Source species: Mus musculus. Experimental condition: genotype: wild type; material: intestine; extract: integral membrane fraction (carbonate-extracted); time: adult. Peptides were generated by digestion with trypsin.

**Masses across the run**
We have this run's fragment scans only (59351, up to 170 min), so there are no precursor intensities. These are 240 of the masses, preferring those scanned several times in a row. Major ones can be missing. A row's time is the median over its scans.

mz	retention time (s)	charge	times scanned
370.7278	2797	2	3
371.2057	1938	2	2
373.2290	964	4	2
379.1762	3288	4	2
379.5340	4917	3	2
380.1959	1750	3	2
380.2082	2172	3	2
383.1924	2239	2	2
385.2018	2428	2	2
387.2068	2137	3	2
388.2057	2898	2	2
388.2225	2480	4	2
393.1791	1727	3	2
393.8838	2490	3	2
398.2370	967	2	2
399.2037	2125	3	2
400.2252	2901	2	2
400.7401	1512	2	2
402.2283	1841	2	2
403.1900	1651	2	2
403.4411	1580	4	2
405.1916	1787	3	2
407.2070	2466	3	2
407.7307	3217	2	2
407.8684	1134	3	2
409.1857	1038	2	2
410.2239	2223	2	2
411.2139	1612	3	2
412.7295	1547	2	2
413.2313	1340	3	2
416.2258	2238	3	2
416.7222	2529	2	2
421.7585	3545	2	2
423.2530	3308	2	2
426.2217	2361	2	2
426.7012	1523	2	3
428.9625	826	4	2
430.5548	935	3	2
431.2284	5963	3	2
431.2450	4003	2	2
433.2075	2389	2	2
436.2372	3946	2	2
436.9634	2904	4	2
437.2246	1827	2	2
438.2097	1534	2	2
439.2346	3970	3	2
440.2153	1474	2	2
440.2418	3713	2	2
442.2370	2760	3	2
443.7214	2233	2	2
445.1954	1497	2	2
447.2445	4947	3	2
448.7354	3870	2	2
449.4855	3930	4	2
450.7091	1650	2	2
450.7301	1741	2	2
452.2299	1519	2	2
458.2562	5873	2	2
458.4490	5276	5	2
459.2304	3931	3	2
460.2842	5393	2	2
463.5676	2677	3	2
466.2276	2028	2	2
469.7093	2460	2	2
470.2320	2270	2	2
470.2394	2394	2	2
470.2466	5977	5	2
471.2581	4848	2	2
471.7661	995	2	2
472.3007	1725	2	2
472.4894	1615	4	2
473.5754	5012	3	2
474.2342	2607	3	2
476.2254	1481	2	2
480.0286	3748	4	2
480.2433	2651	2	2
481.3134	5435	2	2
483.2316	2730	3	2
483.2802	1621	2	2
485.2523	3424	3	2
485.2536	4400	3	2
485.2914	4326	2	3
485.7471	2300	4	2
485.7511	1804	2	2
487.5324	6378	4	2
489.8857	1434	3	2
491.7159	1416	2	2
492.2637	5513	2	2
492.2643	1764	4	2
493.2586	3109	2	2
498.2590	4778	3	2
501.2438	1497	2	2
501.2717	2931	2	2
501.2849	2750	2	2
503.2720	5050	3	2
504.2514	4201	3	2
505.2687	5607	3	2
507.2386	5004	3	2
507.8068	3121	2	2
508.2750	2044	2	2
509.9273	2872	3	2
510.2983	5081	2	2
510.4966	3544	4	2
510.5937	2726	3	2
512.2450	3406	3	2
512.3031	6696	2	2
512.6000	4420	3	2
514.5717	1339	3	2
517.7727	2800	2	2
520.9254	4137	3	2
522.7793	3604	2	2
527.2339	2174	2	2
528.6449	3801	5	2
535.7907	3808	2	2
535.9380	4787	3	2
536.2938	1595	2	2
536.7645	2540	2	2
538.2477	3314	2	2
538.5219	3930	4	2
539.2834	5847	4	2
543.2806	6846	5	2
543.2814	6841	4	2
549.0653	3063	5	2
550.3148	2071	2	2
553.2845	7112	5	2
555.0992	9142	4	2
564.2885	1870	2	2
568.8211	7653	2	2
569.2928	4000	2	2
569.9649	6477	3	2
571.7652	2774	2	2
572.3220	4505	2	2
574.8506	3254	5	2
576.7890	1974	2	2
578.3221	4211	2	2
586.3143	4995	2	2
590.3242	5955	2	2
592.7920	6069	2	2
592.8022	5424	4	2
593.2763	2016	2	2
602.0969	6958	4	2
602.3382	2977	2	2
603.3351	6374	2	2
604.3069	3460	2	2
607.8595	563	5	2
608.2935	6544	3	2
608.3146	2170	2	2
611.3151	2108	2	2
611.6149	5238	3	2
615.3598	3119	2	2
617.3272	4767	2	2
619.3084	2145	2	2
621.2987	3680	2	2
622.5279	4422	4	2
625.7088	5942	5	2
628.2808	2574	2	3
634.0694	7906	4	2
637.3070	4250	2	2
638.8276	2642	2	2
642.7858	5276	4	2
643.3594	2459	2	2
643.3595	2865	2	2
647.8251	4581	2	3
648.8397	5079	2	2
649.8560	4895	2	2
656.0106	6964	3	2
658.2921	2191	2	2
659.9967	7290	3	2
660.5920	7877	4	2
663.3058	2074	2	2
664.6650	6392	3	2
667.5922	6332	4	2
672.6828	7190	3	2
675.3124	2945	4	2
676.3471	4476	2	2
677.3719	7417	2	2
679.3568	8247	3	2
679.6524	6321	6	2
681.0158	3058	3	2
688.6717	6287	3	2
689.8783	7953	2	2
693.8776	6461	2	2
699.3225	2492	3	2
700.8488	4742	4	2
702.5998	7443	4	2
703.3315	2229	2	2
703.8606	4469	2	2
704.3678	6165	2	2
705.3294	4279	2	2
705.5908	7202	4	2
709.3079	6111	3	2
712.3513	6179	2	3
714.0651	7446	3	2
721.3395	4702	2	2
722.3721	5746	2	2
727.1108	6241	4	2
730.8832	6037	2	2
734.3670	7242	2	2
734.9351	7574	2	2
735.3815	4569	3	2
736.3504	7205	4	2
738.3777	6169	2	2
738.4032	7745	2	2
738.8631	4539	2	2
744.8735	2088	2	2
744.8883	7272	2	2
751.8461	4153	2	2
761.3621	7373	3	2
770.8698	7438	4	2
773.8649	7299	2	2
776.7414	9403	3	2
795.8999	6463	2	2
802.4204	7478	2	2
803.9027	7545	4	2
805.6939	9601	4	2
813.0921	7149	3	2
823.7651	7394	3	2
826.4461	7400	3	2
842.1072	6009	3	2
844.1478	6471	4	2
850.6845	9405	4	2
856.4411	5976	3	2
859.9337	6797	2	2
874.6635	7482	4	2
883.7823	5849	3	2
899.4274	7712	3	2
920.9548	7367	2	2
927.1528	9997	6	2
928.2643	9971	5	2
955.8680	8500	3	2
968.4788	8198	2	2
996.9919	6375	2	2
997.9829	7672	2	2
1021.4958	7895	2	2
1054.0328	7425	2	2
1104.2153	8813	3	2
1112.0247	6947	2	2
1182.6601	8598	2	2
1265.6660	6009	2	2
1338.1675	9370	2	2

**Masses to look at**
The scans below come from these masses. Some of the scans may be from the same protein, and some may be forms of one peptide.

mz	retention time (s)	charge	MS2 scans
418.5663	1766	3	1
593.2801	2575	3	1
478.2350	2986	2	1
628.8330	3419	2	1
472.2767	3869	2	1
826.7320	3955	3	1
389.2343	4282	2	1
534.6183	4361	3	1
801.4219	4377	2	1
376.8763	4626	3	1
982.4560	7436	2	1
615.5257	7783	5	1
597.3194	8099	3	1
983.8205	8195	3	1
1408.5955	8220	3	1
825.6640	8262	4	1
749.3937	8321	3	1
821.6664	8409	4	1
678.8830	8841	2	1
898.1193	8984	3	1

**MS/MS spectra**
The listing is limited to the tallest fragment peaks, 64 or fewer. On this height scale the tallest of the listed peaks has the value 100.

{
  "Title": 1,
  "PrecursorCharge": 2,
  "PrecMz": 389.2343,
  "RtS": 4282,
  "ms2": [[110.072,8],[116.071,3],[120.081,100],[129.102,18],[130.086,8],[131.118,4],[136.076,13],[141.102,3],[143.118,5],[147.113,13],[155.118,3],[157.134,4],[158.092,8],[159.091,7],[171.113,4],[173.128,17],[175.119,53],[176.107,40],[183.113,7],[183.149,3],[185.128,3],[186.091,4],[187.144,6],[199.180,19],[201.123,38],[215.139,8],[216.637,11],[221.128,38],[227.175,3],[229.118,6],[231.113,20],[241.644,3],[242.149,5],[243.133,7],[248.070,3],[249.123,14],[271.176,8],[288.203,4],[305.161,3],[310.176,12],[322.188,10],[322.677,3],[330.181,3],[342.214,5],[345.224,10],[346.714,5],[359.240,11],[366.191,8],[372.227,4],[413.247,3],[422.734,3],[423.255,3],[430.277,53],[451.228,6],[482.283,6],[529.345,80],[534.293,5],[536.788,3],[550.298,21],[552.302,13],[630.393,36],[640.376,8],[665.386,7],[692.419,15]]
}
Ion assignments: imm. F = 120.081 | internal-VA-CO = 143.118 | internal-AL-CO = 157.134 | y1-NH3 = 158.092 | internal-VA = 171.113 | internal-TV-CO = 173.128 | y1 = 175.119 | internal-TV-H2O = 183.113 | internal-AL = 185.128 | internal-TV = 201.123 | a2 = 221.128 | b2-H2O = 231.113 | internal-VAA = 242.149 | b2 = 249.123 | y2-NH3 = 271.176 | y2 = 288.203 | b3-H2O = 330.181 | y3-NH3 = 342.214 | y3 = 359.240 | y4-NH3 = 413.247 | y4 = 430.277 | y5 = 529.345 | y6 = 630.393
Proposed peptides:
#1 FTVAALR, 99%

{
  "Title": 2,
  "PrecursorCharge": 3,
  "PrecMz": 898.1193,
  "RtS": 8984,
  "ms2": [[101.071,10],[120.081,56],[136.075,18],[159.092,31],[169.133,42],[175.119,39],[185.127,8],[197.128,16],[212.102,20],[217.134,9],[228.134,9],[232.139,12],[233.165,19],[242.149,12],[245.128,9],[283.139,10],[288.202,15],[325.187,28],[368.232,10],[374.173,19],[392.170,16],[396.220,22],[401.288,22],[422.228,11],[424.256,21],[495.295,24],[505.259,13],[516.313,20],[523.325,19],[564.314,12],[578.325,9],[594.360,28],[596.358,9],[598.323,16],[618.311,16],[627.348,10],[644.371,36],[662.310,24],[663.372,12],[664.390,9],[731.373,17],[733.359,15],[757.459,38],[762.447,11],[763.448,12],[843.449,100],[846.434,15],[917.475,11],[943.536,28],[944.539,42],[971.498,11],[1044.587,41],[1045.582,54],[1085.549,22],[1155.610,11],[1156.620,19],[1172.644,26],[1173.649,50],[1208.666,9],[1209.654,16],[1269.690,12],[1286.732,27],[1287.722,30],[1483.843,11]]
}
Ion assignments: imm. Q = 101.071 | imm. F = 120.081 | imm. W = 159.092 | y1 = 175.119 | y2 = 232.139 | a2 = 233.165 | internal-PFE = 374.173 | y3 = 392.170 | y7 2+ = 422.228 | y4 = 505.259 | internal-PFEMLL = 731.373 | y7 = 843.449 | y8 = 971.498 | y9 = 1085.549
Proposed peptides:
#1 FLPFEMLLMWDALNQPQLLC[+57.0215]GR, 90%

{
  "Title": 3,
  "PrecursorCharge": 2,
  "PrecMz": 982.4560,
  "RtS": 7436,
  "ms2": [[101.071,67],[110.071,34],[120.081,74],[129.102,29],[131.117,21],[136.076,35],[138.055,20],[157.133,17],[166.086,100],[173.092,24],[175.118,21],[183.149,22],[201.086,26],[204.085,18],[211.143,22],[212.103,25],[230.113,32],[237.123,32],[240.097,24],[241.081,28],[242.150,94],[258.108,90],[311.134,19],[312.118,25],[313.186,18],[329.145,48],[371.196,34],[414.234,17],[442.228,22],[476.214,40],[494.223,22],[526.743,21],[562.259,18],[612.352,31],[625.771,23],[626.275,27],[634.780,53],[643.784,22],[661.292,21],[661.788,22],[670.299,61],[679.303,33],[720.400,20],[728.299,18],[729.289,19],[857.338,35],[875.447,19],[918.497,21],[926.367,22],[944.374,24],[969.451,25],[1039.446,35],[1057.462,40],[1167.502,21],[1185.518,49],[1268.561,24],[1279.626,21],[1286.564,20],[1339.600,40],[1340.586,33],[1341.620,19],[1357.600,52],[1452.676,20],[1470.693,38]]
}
Ion assignments: none made
Proposed peptides: no reliable match

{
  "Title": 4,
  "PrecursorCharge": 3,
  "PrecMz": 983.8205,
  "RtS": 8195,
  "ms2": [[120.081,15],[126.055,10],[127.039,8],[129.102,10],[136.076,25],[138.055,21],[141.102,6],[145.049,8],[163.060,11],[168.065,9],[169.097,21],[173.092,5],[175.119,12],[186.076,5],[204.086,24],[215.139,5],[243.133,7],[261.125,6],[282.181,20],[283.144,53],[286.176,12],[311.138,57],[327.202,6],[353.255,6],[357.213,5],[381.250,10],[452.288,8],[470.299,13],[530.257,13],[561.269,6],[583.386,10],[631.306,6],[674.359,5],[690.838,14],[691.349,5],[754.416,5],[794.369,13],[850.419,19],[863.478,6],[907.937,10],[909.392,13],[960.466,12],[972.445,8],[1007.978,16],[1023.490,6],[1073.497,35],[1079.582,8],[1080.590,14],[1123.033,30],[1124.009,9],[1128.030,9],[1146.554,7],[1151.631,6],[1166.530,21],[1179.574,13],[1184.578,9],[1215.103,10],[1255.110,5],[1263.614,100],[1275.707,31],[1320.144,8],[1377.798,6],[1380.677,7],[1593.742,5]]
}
Ion assignments: imm. F = 120.081 | imm. Y = 136.076 | internal-PA-CO = 141.102 | internal-PA = 169.097 | y1 = 175.119 | internal-YP = 261.125 | internal-IPA = 282.181 | a2 = 283.144 | b2 = 311.138 | internal-PALV = 381.250 | y13 2+ = 690.838 | y15 2+ = 850.419 | y9 = 863.478 | y16 2+ = 907.937 | y17 2+ = 972.445 | y18 2+ = 1007.978 | y10 = 1023.490 | y19 2+ = 1073.497 | y20 2+ = 1123.033 | y21 2+ = 1179.574 | y22 2+ = 1215.103 | y23-NH3 2+ = 1255.110 | y23 2+ = 1263.614 | y24 2+ = 1320.144 | y13 = 1380.677
Proposed peptides:
#1 YFIPALVMAEDRYPPYC[+57.0215]GGGGFLLSR, 99%

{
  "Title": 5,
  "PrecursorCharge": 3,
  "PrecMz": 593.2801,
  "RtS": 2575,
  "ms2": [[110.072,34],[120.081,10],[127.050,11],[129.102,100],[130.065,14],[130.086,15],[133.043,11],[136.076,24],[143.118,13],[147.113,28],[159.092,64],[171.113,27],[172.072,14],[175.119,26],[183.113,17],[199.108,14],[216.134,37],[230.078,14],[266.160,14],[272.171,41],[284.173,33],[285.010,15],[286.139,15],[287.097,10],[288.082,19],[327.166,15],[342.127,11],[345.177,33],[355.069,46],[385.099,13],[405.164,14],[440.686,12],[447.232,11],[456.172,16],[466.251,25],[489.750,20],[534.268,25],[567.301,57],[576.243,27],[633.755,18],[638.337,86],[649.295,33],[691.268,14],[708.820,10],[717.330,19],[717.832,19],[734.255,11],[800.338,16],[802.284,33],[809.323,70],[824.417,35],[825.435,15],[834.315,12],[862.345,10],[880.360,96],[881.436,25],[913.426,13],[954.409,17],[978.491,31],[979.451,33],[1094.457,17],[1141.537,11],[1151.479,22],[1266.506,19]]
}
Ion assignments: imm. H = 110.072 | imm. W = 159.092 | y1 = 175.119 | b2-NH3 = 199.108 | b2 = 216.134 | internal-DN = 230.078 | y2 = 272.171 | b5 2+ = 286.139 | b3-H2O = 327.166 | internal-PED = 342.127 | b3 = 345.177 | b8-NH3 2+ = 440.686 | internal-PEDN = 456.172 | y4 = 466.251 | y9 2+ = 489.750 | y5 = 567.301 | y6 = 638.337 | y13-NH3 2+ = 708.820 | y13 2+ = 717.330 | y13 2+ 13C = 717.832 | b7 = 800.338 | y7 = 824.417 | b8-NH3 = 880.360 | y8 = 881.436 | b9 = 954.409 | y9 = 978.491
Proposed peptides:
#1 SKEPEDNPGWATGHPR, 99%

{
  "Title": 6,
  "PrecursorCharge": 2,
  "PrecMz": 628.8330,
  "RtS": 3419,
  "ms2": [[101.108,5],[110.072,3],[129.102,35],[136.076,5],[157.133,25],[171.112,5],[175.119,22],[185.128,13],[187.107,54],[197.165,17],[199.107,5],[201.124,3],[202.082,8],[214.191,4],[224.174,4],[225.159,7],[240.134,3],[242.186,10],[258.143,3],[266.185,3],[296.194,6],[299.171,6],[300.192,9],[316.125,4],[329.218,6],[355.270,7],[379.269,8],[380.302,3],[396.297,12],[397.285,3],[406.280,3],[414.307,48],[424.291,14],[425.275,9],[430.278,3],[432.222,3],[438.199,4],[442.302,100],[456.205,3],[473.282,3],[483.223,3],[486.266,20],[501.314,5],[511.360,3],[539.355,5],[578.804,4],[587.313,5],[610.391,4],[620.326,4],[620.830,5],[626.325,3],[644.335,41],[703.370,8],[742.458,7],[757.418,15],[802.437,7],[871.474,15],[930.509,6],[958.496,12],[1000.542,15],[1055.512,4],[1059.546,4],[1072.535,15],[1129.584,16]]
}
Ion assignments: a2 = 157.133 | y1 = 175.119 | b2 = 185.128 | b3 = 299.171 | internal-NSN = 316.125 | b5-NH3 = 483.223 | y4 = 486.266 | y5 = 587.313 | y6-H2O = 626.325 | y6 = 644.335 | y7 = 757.418 | y9 = 958.496 | y10-NH3 = 1055.512 | y10 = 1072.535
Proposed peptides:
#1 AINSNLGTPVDR, 99%
Probably mixed in: KEEELQAALAR/2 at m/z 629.34, with b2 = 258.143 | y4 = 430.278 | y5 = 501.314 | y7 = 742.458 | y9 = 1000.542 | y10 = 1129.584

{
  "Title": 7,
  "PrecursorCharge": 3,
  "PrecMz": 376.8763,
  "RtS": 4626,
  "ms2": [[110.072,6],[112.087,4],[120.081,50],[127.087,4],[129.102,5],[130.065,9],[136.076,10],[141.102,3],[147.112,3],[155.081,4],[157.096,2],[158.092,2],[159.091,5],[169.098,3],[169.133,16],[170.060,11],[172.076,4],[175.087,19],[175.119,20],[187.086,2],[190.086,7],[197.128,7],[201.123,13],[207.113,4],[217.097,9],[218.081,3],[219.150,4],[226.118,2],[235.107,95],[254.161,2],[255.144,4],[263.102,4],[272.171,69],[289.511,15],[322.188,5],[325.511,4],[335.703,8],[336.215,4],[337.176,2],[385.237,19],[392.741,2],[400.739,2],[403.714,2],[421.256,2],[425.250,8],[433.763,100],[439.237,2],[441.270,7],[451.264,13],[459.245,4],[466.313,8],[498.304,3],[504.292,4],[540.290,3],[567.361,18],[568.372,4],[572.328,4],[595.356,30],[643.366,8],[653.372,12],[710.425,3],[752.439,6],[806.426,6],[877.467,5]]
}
Ion assignments: imm. R-NH3 = 112.087 | imm. F = 120.081 | y1-NH3 = 158.092 | internal-PV-CO = 169.133 | y1 = 175.119 | internal-PV = 197.128 | a2 = 235.107 | y2-H2O = 254.161 | y2-NH3 = 255.144 | b2 = 263.102 | y2 = 272.171 | y7 3+ = 289.511 | y5 2+ = 335.703 | y6 2+ = 385.237 | y7-NH3 2+ = 425.250 | y7 2+ = 433.763 | internal-PVLR = 466.313 | internal-VLRE = 498.304 | y4-NH3 = 540.290 | internal-PVLRE = 595.356 | y5-NH3 = 653.372 | y6-NH3 = 752.439
Proposed peptides:
#1 DFPVLREPR, 99%
Probably mixed in: VGPAYALHFR/3 at m/z 377.54, with b2 = 157.096 | y2 = 322.188 | y3 = 459.245 | y4 = 572.328 | y5 = 643.366 | y6 = 806.426 | y7 = 877.467

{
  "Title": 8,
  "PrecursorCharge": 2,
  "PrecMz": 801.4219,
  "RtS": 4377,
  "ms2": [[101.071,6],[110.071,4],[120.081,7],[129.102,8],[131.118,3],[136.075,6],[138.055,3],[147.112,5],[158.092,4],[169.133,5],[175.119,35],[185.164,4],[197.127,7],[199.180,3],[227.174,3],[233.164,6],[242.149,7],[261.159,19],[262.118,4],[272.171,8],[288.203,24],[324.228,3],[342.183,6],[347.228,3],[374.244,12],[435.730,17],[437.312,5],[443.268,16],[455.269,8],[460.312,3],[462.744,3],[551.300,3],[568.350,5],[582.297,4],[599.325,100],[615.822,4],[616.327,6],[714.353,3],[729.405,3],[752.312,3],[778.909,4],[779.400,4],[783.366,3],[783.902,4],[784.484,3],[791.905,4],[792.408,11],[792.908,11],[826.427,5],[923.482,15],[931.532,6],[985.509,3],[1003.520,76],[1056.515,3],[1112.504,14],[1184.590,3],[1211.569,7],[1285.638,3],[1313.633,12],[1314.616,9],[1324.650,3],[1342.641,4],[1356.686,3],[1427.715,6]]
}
Ion assignments: imm. Q = 101.071 | imm. F = 120.081 | y1-NH3 = 158.092 | y1 = 175.119 | a2 = 233.164 | b2 = 261.159 | b3 = 374.244 | y7 2+ = 435.730 | y5-NH3 = 582.297 | y5 = 599.325 | y6 = 714.353 | prec-NH3 2+ = 792.908 | b9-H2O = 985.509 | b9 = 1003.520 | y10-NH3 = 1112.504 | y11-NH3 = 1211.569 | y12-NH3 = 1324.650 | b12 = 1356.686 | b13 = 1427.715
Proposed peptides:
#1 LFLVGSDRDPQQAR, 99%

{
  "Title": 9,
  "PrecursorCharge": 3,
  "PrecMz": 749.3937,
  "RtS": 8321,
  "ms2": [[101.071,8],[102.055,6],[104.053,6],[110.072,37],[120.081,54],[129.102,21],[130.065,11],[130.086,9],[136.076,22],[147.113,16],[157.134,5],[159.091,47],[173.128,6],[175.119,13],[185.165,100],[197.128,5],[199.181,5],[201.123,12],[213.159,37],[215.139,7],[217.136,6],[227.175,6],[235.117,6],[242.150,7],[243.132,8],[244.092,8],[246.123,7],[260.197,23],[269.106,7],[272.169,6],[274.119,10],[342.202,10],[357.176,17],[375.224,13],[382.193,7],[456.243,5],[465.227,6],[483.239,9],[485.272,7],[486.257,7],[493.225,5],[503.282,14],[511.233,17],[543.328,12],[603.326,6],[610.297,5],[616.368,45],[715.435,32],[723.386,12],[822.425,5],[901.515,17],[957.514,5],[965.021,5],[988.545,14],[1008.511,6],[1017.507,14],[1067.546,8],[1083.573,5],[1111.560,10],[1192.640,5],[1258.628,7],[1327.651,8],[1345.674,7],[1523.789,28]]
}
Ion assignments: imm. Q = 101.071 | imm. E = 102.055 | imm. M = 104.053 | imm. H = 110.072 | imm. F = 120.081 | y1-H2O = 129.102 | y1-NH3 = 130.086 | y1 = 147.113 | imm. W = 159.091 | a2 = 185.165 | b2 = 213.159 | internal-EL-CO = 215.139 | internal-HP = 235.117 | internal-LQ = 242.150 | internal-EL = 243.132 | internal-QD = 244.092 | internal-SW-CO = 246.123 | y2 = 260.197 | internal-MH = 269.106 | internal-SW = 274.119 | b3 = 342.202 | internal-LQD = 357.176 | y3 = 375.224 | internal-LMH = 382.193 | internal-VLQD = 456.243 | y4-H2O = 485.272 | y4-NH3 = 486.257 | y4 = 503.282 | internal-ELMH = 511.233 | y5 = 616.368 | y6 = 715.435 | b6 = 723.386 | y7 = 901.515 | y8 = 988.545 | y17-H2O 2+ = 1008.511 | y17 2+ = 1017.507 | a10 = 1083.573 | b10 = 1111.560 | y10 = 1192.640 | b11 = 1258.628 | b12-H2O = 1327.651 | y13 = 1523.789
Proposed peptides:
#1 LVELMHPSFGFSWVLQDLK, 99%

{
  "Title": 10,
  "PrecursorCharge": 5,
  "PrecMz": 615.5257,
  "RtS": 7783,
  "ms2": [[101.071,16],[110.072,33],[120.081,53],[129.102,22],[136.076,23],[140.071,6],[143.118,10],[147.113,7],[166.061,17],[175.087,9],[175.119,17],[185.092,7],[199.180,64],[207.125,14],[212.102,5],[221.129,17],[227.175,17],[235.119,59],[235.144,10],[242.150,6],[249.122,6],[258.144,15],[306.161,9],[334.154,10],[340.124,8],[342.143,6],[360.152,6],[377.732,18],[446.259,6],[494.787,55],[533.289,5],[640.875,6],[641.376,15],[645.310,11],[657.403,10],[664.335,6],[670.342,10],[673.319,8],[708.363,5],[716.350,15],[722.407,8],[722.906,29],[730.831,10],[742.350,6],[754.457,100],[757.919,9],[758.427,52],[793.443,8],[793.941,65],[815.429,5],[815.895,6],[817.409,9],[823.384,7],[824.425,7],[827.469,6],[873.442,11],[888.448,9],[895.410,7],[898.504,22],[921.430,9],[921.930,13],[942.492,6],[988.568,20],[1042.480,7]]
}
Ion assignments: imm. Q = 101.071 | imm. H = 110.072 | imm. F = 120.081 | y1 = 175.119 | a2 = 199.180 | internal-PH-CO = 207.125 | internal-TF-CO = 221.129 | b2 = 227.175 | internal-PH = 235.119 | internal-IQ = 242.150 | internal-TF = 249.122 | internal-HSD = 340.124 | y7 2+ = 377.732 | y8 2+ = 446.259 | y9 2+ = 494.787 | y6 = 657.403 | y7 = 754.457 | y22 3+ = 824.425 | b16 2+ = 942.492 | y9 = 988.568
Proposed peptides:
#1 LIQTFAEQIFHTGFIHSDPHPGNVLVR, 90%

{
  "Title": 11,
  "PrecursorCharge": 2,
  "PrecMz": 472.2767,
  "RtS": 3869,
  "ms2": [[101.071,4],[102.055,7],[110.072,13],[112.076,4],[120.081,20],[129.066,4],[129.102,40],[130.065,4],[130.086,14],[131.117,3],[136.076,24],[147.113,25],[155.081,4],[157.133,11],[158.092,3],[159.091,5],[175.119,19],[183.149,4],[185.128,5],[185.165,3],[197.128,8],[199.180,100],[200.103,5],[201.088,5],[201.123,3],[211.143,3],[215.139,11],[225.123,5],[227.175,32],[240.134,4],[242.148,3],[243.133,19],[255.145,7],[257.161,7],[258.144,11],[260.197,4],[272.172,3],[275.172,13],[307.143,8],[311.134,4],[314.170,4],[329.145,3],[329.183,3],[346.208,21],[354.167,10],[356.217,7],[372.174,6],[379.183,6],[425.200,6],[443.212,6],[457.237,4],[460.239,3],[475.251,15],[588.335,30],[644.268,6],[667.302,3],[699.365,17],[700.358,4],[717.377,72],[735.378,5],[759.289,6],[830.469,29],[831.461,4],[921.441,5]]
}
Ion assignments: imm. Q = 101.071 | imm. E = 102.055 | y1-H2O = 129.102 | y1-NH3 = 130.086 | y1 = 147.113 | a2 = 199.180 | internal-AQ = 200.103 | internal-EA = 201.088 | internal-LE-CO = 215.139 | internal-LE-H2O = 225.123 | b2 = 227.175 | internal-LE = 243.133 | y2-H2O = 257.161 | y2-NH3 = 258.144 | y2 = 275.172 | internal-EAQ-H2O = 311.134 | internal-LEA = 314.170 | internal-EAQ = 329.145 | y3-NH3 = 329.183 | y3 = 346.208 | internal-ELE-H2O = 354.167 | b3 = 356.217 | internal-ELE = 372.174 | internal-ELEA = 443.212 | y4-H2O = 457.237 | y4 = 475.251 | y5 = 588.335 | y6-H2O = 699.365 | y6 = 717.377 | y7 = 830.469
Proposed peptides:
#1 LLELEAQK, 99%

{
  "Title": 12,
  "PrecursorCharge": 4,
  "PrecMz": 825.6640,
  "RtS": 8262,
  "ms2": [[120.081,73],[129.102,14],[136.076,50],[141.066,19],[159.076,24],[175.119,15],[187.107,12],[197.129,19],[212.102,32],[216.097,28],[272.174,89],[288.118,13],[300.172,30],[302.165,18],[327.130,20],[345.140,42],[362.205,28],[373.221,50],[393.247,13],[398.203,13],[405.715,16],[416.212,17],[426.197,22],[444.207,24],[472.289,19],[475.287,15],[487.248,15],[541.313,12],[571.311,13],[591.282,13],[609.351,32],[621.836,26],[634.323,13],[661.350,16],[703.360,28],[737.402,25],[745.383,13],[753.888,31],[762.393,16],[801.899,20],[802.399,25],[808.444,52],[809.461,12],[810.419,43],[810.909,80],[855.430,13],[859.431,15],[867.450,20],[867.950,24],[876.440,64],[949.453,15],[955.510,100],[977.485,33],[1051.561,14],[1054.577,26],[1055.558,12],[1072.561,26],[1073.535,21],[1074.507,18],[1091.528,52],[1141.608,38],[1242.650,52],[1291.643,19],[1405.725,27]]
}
Ion assignments: imm. F = 120.081 | y1 = 175.119 | y8 2+ = 405.715 | y8 = 810.419 | y11 = 1051.561
Proposed peptides:
#1 VLPMFPIDDVFLGM[+15.9949]C[+57.0215]LQQQGLAPGTHSGVR, 35%
#2 VLPM[+15.9949]FPIDDVFLGMC[+57.0215]LQQQGLAPGTHSGVR, 25%
The site of the modification is ambiguous.
Probably mixed in: WILQMGFPVITVNTNTGEISQK/3 at m/z 826.10, with b2 = 300.172 | y3 = 362.205 | y4 = 475.287 | b4 = 541.313 | y6 = 661.350 | b7 = 876.440 | y9 = 977.485 | b9 = 1072.561 | y10 = 1091.528 | y12 = 1291.643

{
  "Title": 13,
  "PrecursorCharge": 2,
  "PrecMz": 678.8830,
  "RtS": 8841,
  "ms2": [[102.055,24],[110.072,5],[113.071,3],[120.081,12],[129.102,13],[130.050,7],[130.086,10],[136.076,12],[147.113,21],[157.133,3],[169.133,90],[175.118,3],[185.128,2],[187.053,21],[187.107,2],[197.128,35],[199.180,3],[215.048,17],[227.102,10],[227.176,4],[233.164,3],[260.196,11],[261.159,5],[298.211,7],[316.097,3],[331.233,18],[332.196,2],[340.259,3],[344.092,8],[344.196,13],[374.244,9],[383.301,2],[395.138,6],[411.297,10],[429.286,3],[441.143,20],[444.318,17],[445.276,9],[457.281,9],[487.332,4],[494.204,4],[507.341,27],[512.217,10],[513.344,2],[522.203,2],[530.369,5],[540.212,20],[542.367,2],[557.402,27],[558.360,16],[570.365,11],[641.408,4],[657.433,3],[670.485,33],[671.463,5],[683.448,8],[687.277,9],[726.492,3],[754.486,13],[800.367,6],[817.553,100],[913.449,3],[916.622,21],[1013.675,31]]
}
Ion assignments: imm. E = 102.055 | imm. F = 120.081 | y1-H2O = 129.102 | y1-NH3 = 130.086 | y1 = 147.113 | internal-LA-CO = 157.133 | internal-PV-CO = 169.133 | internal-LA = 185.128 | a2 = 187.053 | internal-PV = 197.128 | internal-LL-CO = 199.180 | b2 = 215.048 | internal-EP = 227.102 | internal-LL = 227.176 | internal-FL-CO = 233.164 | y2 = 260.196 | internal-FL = 261.159 | internal-LLA = 298.211 | a3 = 316.097 | y3 = 331.233 | internal-LLL = 340.259 | b3 = 344.092 | internal-PVF = 344.196 | internal-FLL = 374.244 | internal-LLLA = 411.297 | b4 = 441.143 | y4 = 444.318 | internal-PVFL = 457.281 | y9 2+ = 507.341 | a5 = 512.217 | b5-H2O = 522.203 | b5 = 540.212 | y5 = 557.402 | internal-PVFLL = 570.365 | y6 = 670.485 | internal-PVFLLL = 683.448 | b6 = 687.277 | b7 = 800.367 | y7 = 817.553 | b8 = 913.449 | y8 = 916.622 | y9 = 1013.675
Proposed peptides:
#1 C[+39.9949]AEPVFLLLAIK, 75%

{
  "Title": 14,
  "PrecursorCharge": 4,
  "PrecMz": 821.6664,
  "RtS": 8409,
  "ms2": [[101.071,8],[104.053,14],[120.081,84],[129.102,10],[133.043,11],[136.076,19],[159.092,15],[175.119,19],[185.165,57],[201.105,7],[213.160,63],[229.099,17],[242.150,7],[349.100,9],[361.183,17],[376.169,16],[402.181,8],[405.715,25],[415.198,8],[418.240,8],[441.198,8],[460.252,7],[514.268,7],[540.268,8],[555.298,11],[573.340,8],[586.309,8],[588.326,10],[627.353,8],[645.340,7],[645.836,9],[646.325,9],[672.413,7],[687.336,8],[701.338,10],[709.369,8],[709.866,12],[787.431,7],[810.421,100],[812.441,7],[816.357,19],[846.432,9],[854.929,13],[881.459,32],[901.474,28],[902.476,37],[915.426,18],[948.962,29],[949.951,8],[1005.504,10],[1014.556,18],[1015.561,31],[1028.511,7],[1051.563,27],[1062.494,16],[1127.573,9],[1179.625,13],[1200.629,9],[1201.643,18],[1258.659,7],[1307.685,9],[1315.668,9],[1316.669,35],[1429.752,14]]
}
Ion assignments: imm. Q = 101.071 | imm. M = 104.053 | imm. F = 120.081 | imm. C(cam) = 133.043 | y1 = 175.119 | a2 = 185.165 | internal-PM-CO = 201.105 | b2 = 213.160 | internal-PM = 229.099 | internal-LQ = 242.150 | internal-GMC[+57.0215] = 349.100 | internal-PMF = 376.169 | internal-C[+57.0215]LQ = 402.181 | y8 2+ = 405.715 | y4 = 418.240 | internal-PIDD = 441.198 | internal-PIDDV = 540.268 | y5 = 555.298 | internal-PMFPI = 586.309 | b5 = 588.326 | y13-H2O 2+ = 645.340 | y13-NH3 2+ = 645.836 | internal-PIDDVF = 687.336 | y14-H2O 2+ = 709.369 | y14-NH3 2+ = 709.866 | y8 = 810.421 | y16 2+ = 854.929 | y9 = 881.459 | y18 2+ = 948.962 | y19 2+ = 1005.504 | b9 = 1028.511 | y11 = 1051.563 | b10 = 1127.573 | y12 = 1179.625 | y13 = 1307.685
Proposed peptides:
#1 VLPMFPIDDVFLGMC[+57.0215]LQQQGLAPGTHSGVR, 99%

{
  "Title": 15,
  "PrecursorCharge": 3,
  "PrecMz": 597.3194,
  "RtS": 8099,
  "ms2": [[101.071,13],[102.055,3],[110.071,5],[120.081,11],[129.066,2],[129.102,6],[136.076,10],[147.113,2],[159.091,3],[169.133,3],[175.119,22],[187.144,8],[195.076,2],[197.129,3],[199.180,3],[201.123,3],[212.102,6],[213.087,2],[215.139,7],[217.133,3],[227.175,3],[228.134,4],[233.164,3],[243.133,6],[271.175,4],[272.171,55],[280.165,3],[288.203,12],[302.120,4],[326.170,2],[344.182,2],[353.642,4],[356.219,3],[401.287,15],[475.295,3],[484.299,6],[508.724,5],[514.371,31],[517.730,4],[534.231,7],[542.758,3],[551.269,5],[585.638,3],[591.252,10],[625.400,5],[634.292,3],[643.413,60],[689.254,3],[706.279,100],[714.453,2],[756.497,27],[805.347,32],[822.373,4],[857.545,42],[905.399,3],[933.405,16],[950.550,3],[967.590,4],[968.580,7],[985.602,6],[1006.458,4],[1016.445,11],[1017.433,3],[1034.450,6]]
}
Ion assignments: imm. Q = 101.071 | imm. E = 102.055 | imm. F = 120.081 | y1 = 175.119 | internal-TL-CO = 187.144 | internal-TL-H2O = 197.129 | internal-LL-CO = 199.180 | internal-TL = 215.139 | internal-LL = 227.175 | internal-VQ = 228.134 | internal-LE = 243.133 | y2-NH3 = 271.175 | y2 = 288.203 | internal-TLE-H2O = 326.170 | internal-TLE = 344.182 | b6 2+ = 353.642 | internal-LEL = 356.219 | y3 = 401.287 | y8-H2O 2+ = 484.299 | b9-H2O 2+ = 508.724 | y4 = 514.371 | b9 2+ = 517.730 | b4 = 534.231 | b5 = 591.252 | y5-H2O = 625.400 | y5 = 643.413 | b6-NH3 = 689.254 | b6 = 706.279 | y6 = 756.497 | b7 = 805.347 | y7 = 857.545 | b8 = 933.405 | y8-H2O = 967.590 | y8-NH3 = 968.580 | y8 = 985.602 | a9 = 1006.458 | b9-H2O = 1016.445 | b9-NH3 = 1017.433 | b9 = 1034.450
Proposed peptides:
#1 DRFDGDVQTLELLLR, 99%

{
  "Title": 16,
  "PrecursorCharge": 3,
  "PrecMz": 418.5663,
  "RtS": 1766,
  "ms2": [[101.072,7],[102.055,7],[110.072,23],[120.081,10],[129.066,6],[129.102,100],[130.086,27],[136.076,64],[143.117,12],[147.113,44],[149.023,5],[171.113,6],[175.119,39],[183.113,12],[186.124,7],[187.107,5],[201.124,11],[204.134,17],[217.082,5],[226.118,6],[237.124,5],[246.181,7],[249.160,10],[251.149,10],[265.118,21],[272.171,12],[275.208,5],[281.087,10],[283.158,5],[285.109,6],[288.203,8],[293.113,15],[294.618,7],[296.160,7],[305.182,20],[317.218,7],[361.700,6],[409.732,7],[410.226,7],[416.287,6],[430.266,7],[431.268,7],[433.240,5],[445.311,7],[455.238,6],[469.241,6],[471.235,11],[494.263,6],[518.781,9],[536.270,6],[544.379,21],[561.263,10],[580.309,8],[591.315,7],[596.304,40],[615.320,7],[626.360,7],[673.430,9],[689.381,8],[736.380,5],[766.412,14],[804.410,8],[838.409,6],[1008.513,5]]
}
Ion assignments: imm. H = 110.072 | y1-H2O = 129.102 | y1-NH3 = 130.086 | y1 = 147.113 | b2-NH3 = 183.113 | y2 = 246.181 | b5 2+ = 283.158 | y3 = 317.218 | y4 = 416.287 | b9 2+ = 469.241 | y9 2+ = 471.235 | y7 = 689.381 | y8 = 804.410 | b8 = 838.409 | b10 = 1008.513
Proposed peptides:
#1 AKLHDGTDVAVK, 99%

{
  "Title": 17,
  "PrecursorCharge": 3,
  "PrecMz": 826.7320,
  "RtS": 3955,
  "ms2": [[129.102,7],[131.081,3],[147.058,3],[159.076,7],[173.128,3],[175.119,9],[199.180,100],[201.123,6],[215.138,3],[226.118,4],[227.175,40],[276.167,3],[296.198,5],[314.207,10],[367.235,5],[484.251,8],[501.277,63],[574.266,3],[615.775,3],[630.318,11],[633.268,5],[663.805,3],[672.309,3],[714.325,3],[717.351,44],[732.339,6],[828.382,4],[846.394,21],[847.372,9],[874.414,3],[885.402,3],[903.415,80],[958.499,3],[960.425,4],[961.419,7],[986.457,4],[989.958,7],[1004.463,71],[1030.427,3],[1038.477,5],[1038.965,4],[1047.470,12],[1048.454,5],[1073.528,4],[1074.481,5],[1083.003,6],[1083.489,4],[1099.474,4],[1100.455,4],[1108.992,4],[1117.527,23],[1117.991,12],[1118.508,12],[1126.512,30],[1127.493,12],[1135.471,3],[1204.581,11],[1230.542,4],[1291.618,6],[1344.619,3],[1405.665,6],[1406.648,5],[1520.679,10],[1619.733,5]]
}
Ion assignments: none made
Proposed peptides: no confident match

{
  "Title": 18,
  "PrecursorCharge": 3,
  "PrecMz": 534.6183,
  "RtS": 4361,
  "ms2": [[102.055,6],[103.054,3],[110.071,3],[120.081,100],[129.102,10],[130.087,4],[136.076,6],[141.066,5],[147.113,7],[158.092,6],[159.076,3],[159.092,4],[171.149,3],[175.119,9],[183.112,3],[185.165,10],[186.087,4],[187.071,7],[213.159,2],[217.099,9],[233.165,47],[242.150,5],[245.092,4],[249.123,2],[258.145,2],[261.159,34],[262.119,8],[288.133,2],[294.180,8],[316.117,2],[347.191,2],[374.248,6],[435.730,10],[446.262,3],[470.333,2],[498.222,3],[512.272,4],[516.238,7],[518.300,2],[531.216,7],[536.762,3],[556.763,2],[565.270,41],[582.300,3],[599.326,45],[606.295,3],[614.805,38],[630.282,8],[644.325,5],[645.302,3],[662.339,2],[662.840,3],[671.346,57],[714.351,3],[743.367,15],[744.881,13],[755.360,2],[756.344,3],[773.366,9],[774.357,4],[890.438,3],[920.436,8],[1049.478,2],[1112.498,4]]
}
The same neutral mass as scan 8, at another charge and at about the same time. The peaks in common include scan 8's b2, b3, y1, y5, y6 and y7 2+.
Ion assignments: imm. F = 120.081 | y1-NH3 = 158.092 | y1 = 175.119 | internal-LV-CO = 185.165 | internal-LV = 213.159 | a2 = 233.165 | b2 = 261.159 | b3 = 374.248 | y7 2+ = 435.730 | y9 2+ = 536.762 | y10 2+ = 565.270 | y5-NH3 = 582.300 | y5 = 599.326 | y11 2+ = 614.805 | y12-H2O 2+ = 662.339 | y12-NH3 2+ = 662.840 | y12 2+ = 671.346 | y6 = 714.351 | y13 2+ = 744.881 | y10-NH3 = 1112.498
Proposed peptides:
#1 LFLVGSDRDPQQAR, 99%

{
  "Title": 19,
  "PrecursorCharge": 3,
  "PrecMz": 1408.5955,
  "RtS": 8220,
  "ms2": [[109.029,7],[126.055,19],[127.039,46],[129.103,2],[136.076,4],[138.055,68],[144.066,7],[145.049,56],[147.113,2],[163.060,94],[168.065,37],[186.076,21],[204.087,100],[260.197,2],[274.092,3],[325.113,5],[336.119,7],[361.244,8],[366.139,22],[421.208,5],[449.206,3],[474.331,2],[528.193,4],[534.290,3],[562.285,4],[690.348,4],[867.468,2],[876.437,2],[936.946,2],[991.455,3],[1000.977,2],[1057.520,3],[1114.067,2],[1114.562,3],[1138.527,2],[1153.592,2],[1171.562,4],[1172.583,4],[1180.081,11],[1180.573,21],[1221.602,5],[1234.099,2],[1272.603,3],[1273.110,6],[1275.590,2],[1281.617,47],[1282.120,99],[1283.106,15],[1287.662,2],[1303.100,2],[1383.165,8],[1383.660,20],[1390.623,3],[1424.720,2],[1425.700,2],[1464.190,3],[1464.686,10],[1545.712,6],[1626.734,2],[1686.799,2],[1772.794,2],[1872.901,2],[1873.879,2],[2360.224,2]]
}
Ion assignments: y1-H2O = 129.103 | imm. Y = 136.076 | ox HexNAc fragment = 138.055 | ox HexNAc fragment = 144.066 | y1 = 147.113 | ox HexNAc-2H2O = 168.065 | ox HexNAc-H2O = 186.076 | ox HexNAc = 204.087 | y2 = 260.197 | b3 = 336.119 | y3 = 361.244 | ox HexHexNAc = 366.139 | a4 = 421.208 | b4 = 449.206 | y4 = 474.331 | ox Hex2HexNAc = 528.193 | a5 = 534.290 | b5 = 562.285 | b6 = 690.348 | b7 = 876.437 | b8 = 991.455 | b9 = 1138.527 | Y0 2+ = 1180.081 | Y0 2+ 13C = 1180.573 | b10 = 1275.590 | Y1 2+ = 1281.617 | Y1 2+ 13C = 1282.120 | Y2 2+ = 1383.165 | Y2 2+ 13C = 1383.660 | b11 = 1390.623 | Y3 2+ = 1464.190 | Y3 2+ 13C = 1464.686
Proposed peptides:
#1 YGDILQWDFHDSFFN[+1864.6342]LTLK, 90%

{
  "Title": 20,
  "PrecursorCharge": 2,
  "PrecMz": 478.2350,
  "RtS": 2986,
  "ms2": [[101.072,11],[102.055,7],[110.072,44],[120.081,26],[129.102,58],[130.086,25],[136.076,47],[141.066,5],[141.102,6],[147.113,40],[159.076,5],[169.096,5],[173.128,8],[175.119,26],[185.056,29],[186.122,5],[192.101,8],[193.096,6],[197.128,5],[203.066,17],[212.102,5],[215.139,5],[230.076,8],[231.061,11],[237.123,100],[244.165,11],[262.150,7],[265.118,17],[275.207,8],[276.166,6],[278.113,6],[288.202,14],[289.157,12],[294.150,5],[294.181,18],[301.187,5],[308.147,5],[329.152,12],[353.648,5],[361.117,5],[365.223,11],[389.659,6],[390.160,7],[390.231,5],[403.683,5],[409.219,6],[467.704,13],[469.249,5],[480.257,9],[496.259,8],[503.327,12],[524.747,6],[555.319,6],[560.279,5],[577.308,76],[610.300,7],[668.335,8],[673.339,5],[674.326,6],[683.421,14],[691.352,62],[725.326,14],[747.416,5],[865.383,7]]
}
Ion assignments: imm. F = 120.081 | imm. Y = 136.076 | internal-PA-CO = 141.102 | internal-PA = 169.096 | y1 = 175.119 | internal-NP = 212.102 | a2 = 237.123 | y2 = 262.150 | b2 = 265.118 | internal-YN = 278.113 | y5 2+ = 289.157 | y3 = 409.219 | y4 = 480.257 | y5-NH3 = 560.279 | y5 = 577.308 | y6-H2O = 673.339 | y6-NH3 = 674.326 | y6 = 691.352
Proposed peptides:
#1 TYNPAFSR, 99%

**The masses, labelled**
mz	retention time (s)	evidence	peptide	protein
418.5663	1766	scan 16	AKLHDGTDVAVK	Adck5
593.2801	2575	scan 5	SKEPEDNPGWATGHPR	B3gnt3
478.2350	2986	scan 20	TYNPAFSR	Tmem181a
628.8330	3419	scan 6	AINSNLGTPVDR	Adck5
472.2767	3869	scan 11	LLELEAQK	B3gnt3
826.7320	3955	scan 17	unassigned	-
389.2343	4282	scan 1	FTVAALR	B3gnt3
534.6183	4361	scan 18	LFLVGSDRDPQQAR	B3gnt3
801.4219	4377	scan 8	LFLVGSDRDPQQAR	B3gnt3
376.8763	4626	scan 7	DFPVLREPR	B3gnt3
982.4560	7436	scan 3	unassigned	-
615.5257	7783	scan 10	LIQTFAEQIFHTGFIHSDPHPGNVLVR	Adck5
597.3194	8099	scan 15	DRFDGDVQTLELLLR	Adck5
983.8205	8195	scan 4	YFIPALVMAEDRYPPYC[+57.0215]GGGGFLLSR	B3gnt3
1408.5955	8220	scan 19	YGDILQWDFHDSFFN[+1864.6342]LTLK	B3gnt3
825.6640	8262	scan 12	VLPMFPIDDVFLGM[+15.9949]C[+57.0215]LQQQGLAPGTHSGVR (only a guess)	B3gnt3, if the peptide is right
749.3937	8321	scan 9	LVELMHPSFGFSWVLQDLK	Adck5
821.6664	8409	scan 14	VLPMFPIDDVFLGMC[+57.0215]LQQQGLAPGTHSGVR	B3gnt3
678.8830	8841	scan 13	C[+39.9949]AEPVFLLLAIK (uncertain)	B3gnt3, if the peptide is right
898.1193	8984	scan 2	FLPFEMLLMWDALNQPQLLC[+57.0215]GR	B3gnt3

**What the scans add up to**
- Scans 1, 2, 4, 5, 7, 8, 11, 14, 18 and 19: 9 peptides of N-acetyllactosaminide beta-1,3-N-acetylglucosaminyltransferase 3 (B3gnt3, Q5JCS9). These scans cover residues 40-55, 91-99, 144-157, 162-188, 252-284, 289-318 and 346-367 of its 372 residues. Scans 12 and 13 may belong here too.
- Scans 6, 9, 10, 15 and 16: 5 peptides of Uncharacterized aarF domain-containing protein kinase 5 (Adck5, Q80V03). These scans cover residues 217-228, 236-269, 343-369 and 489-500 of its 582 residues.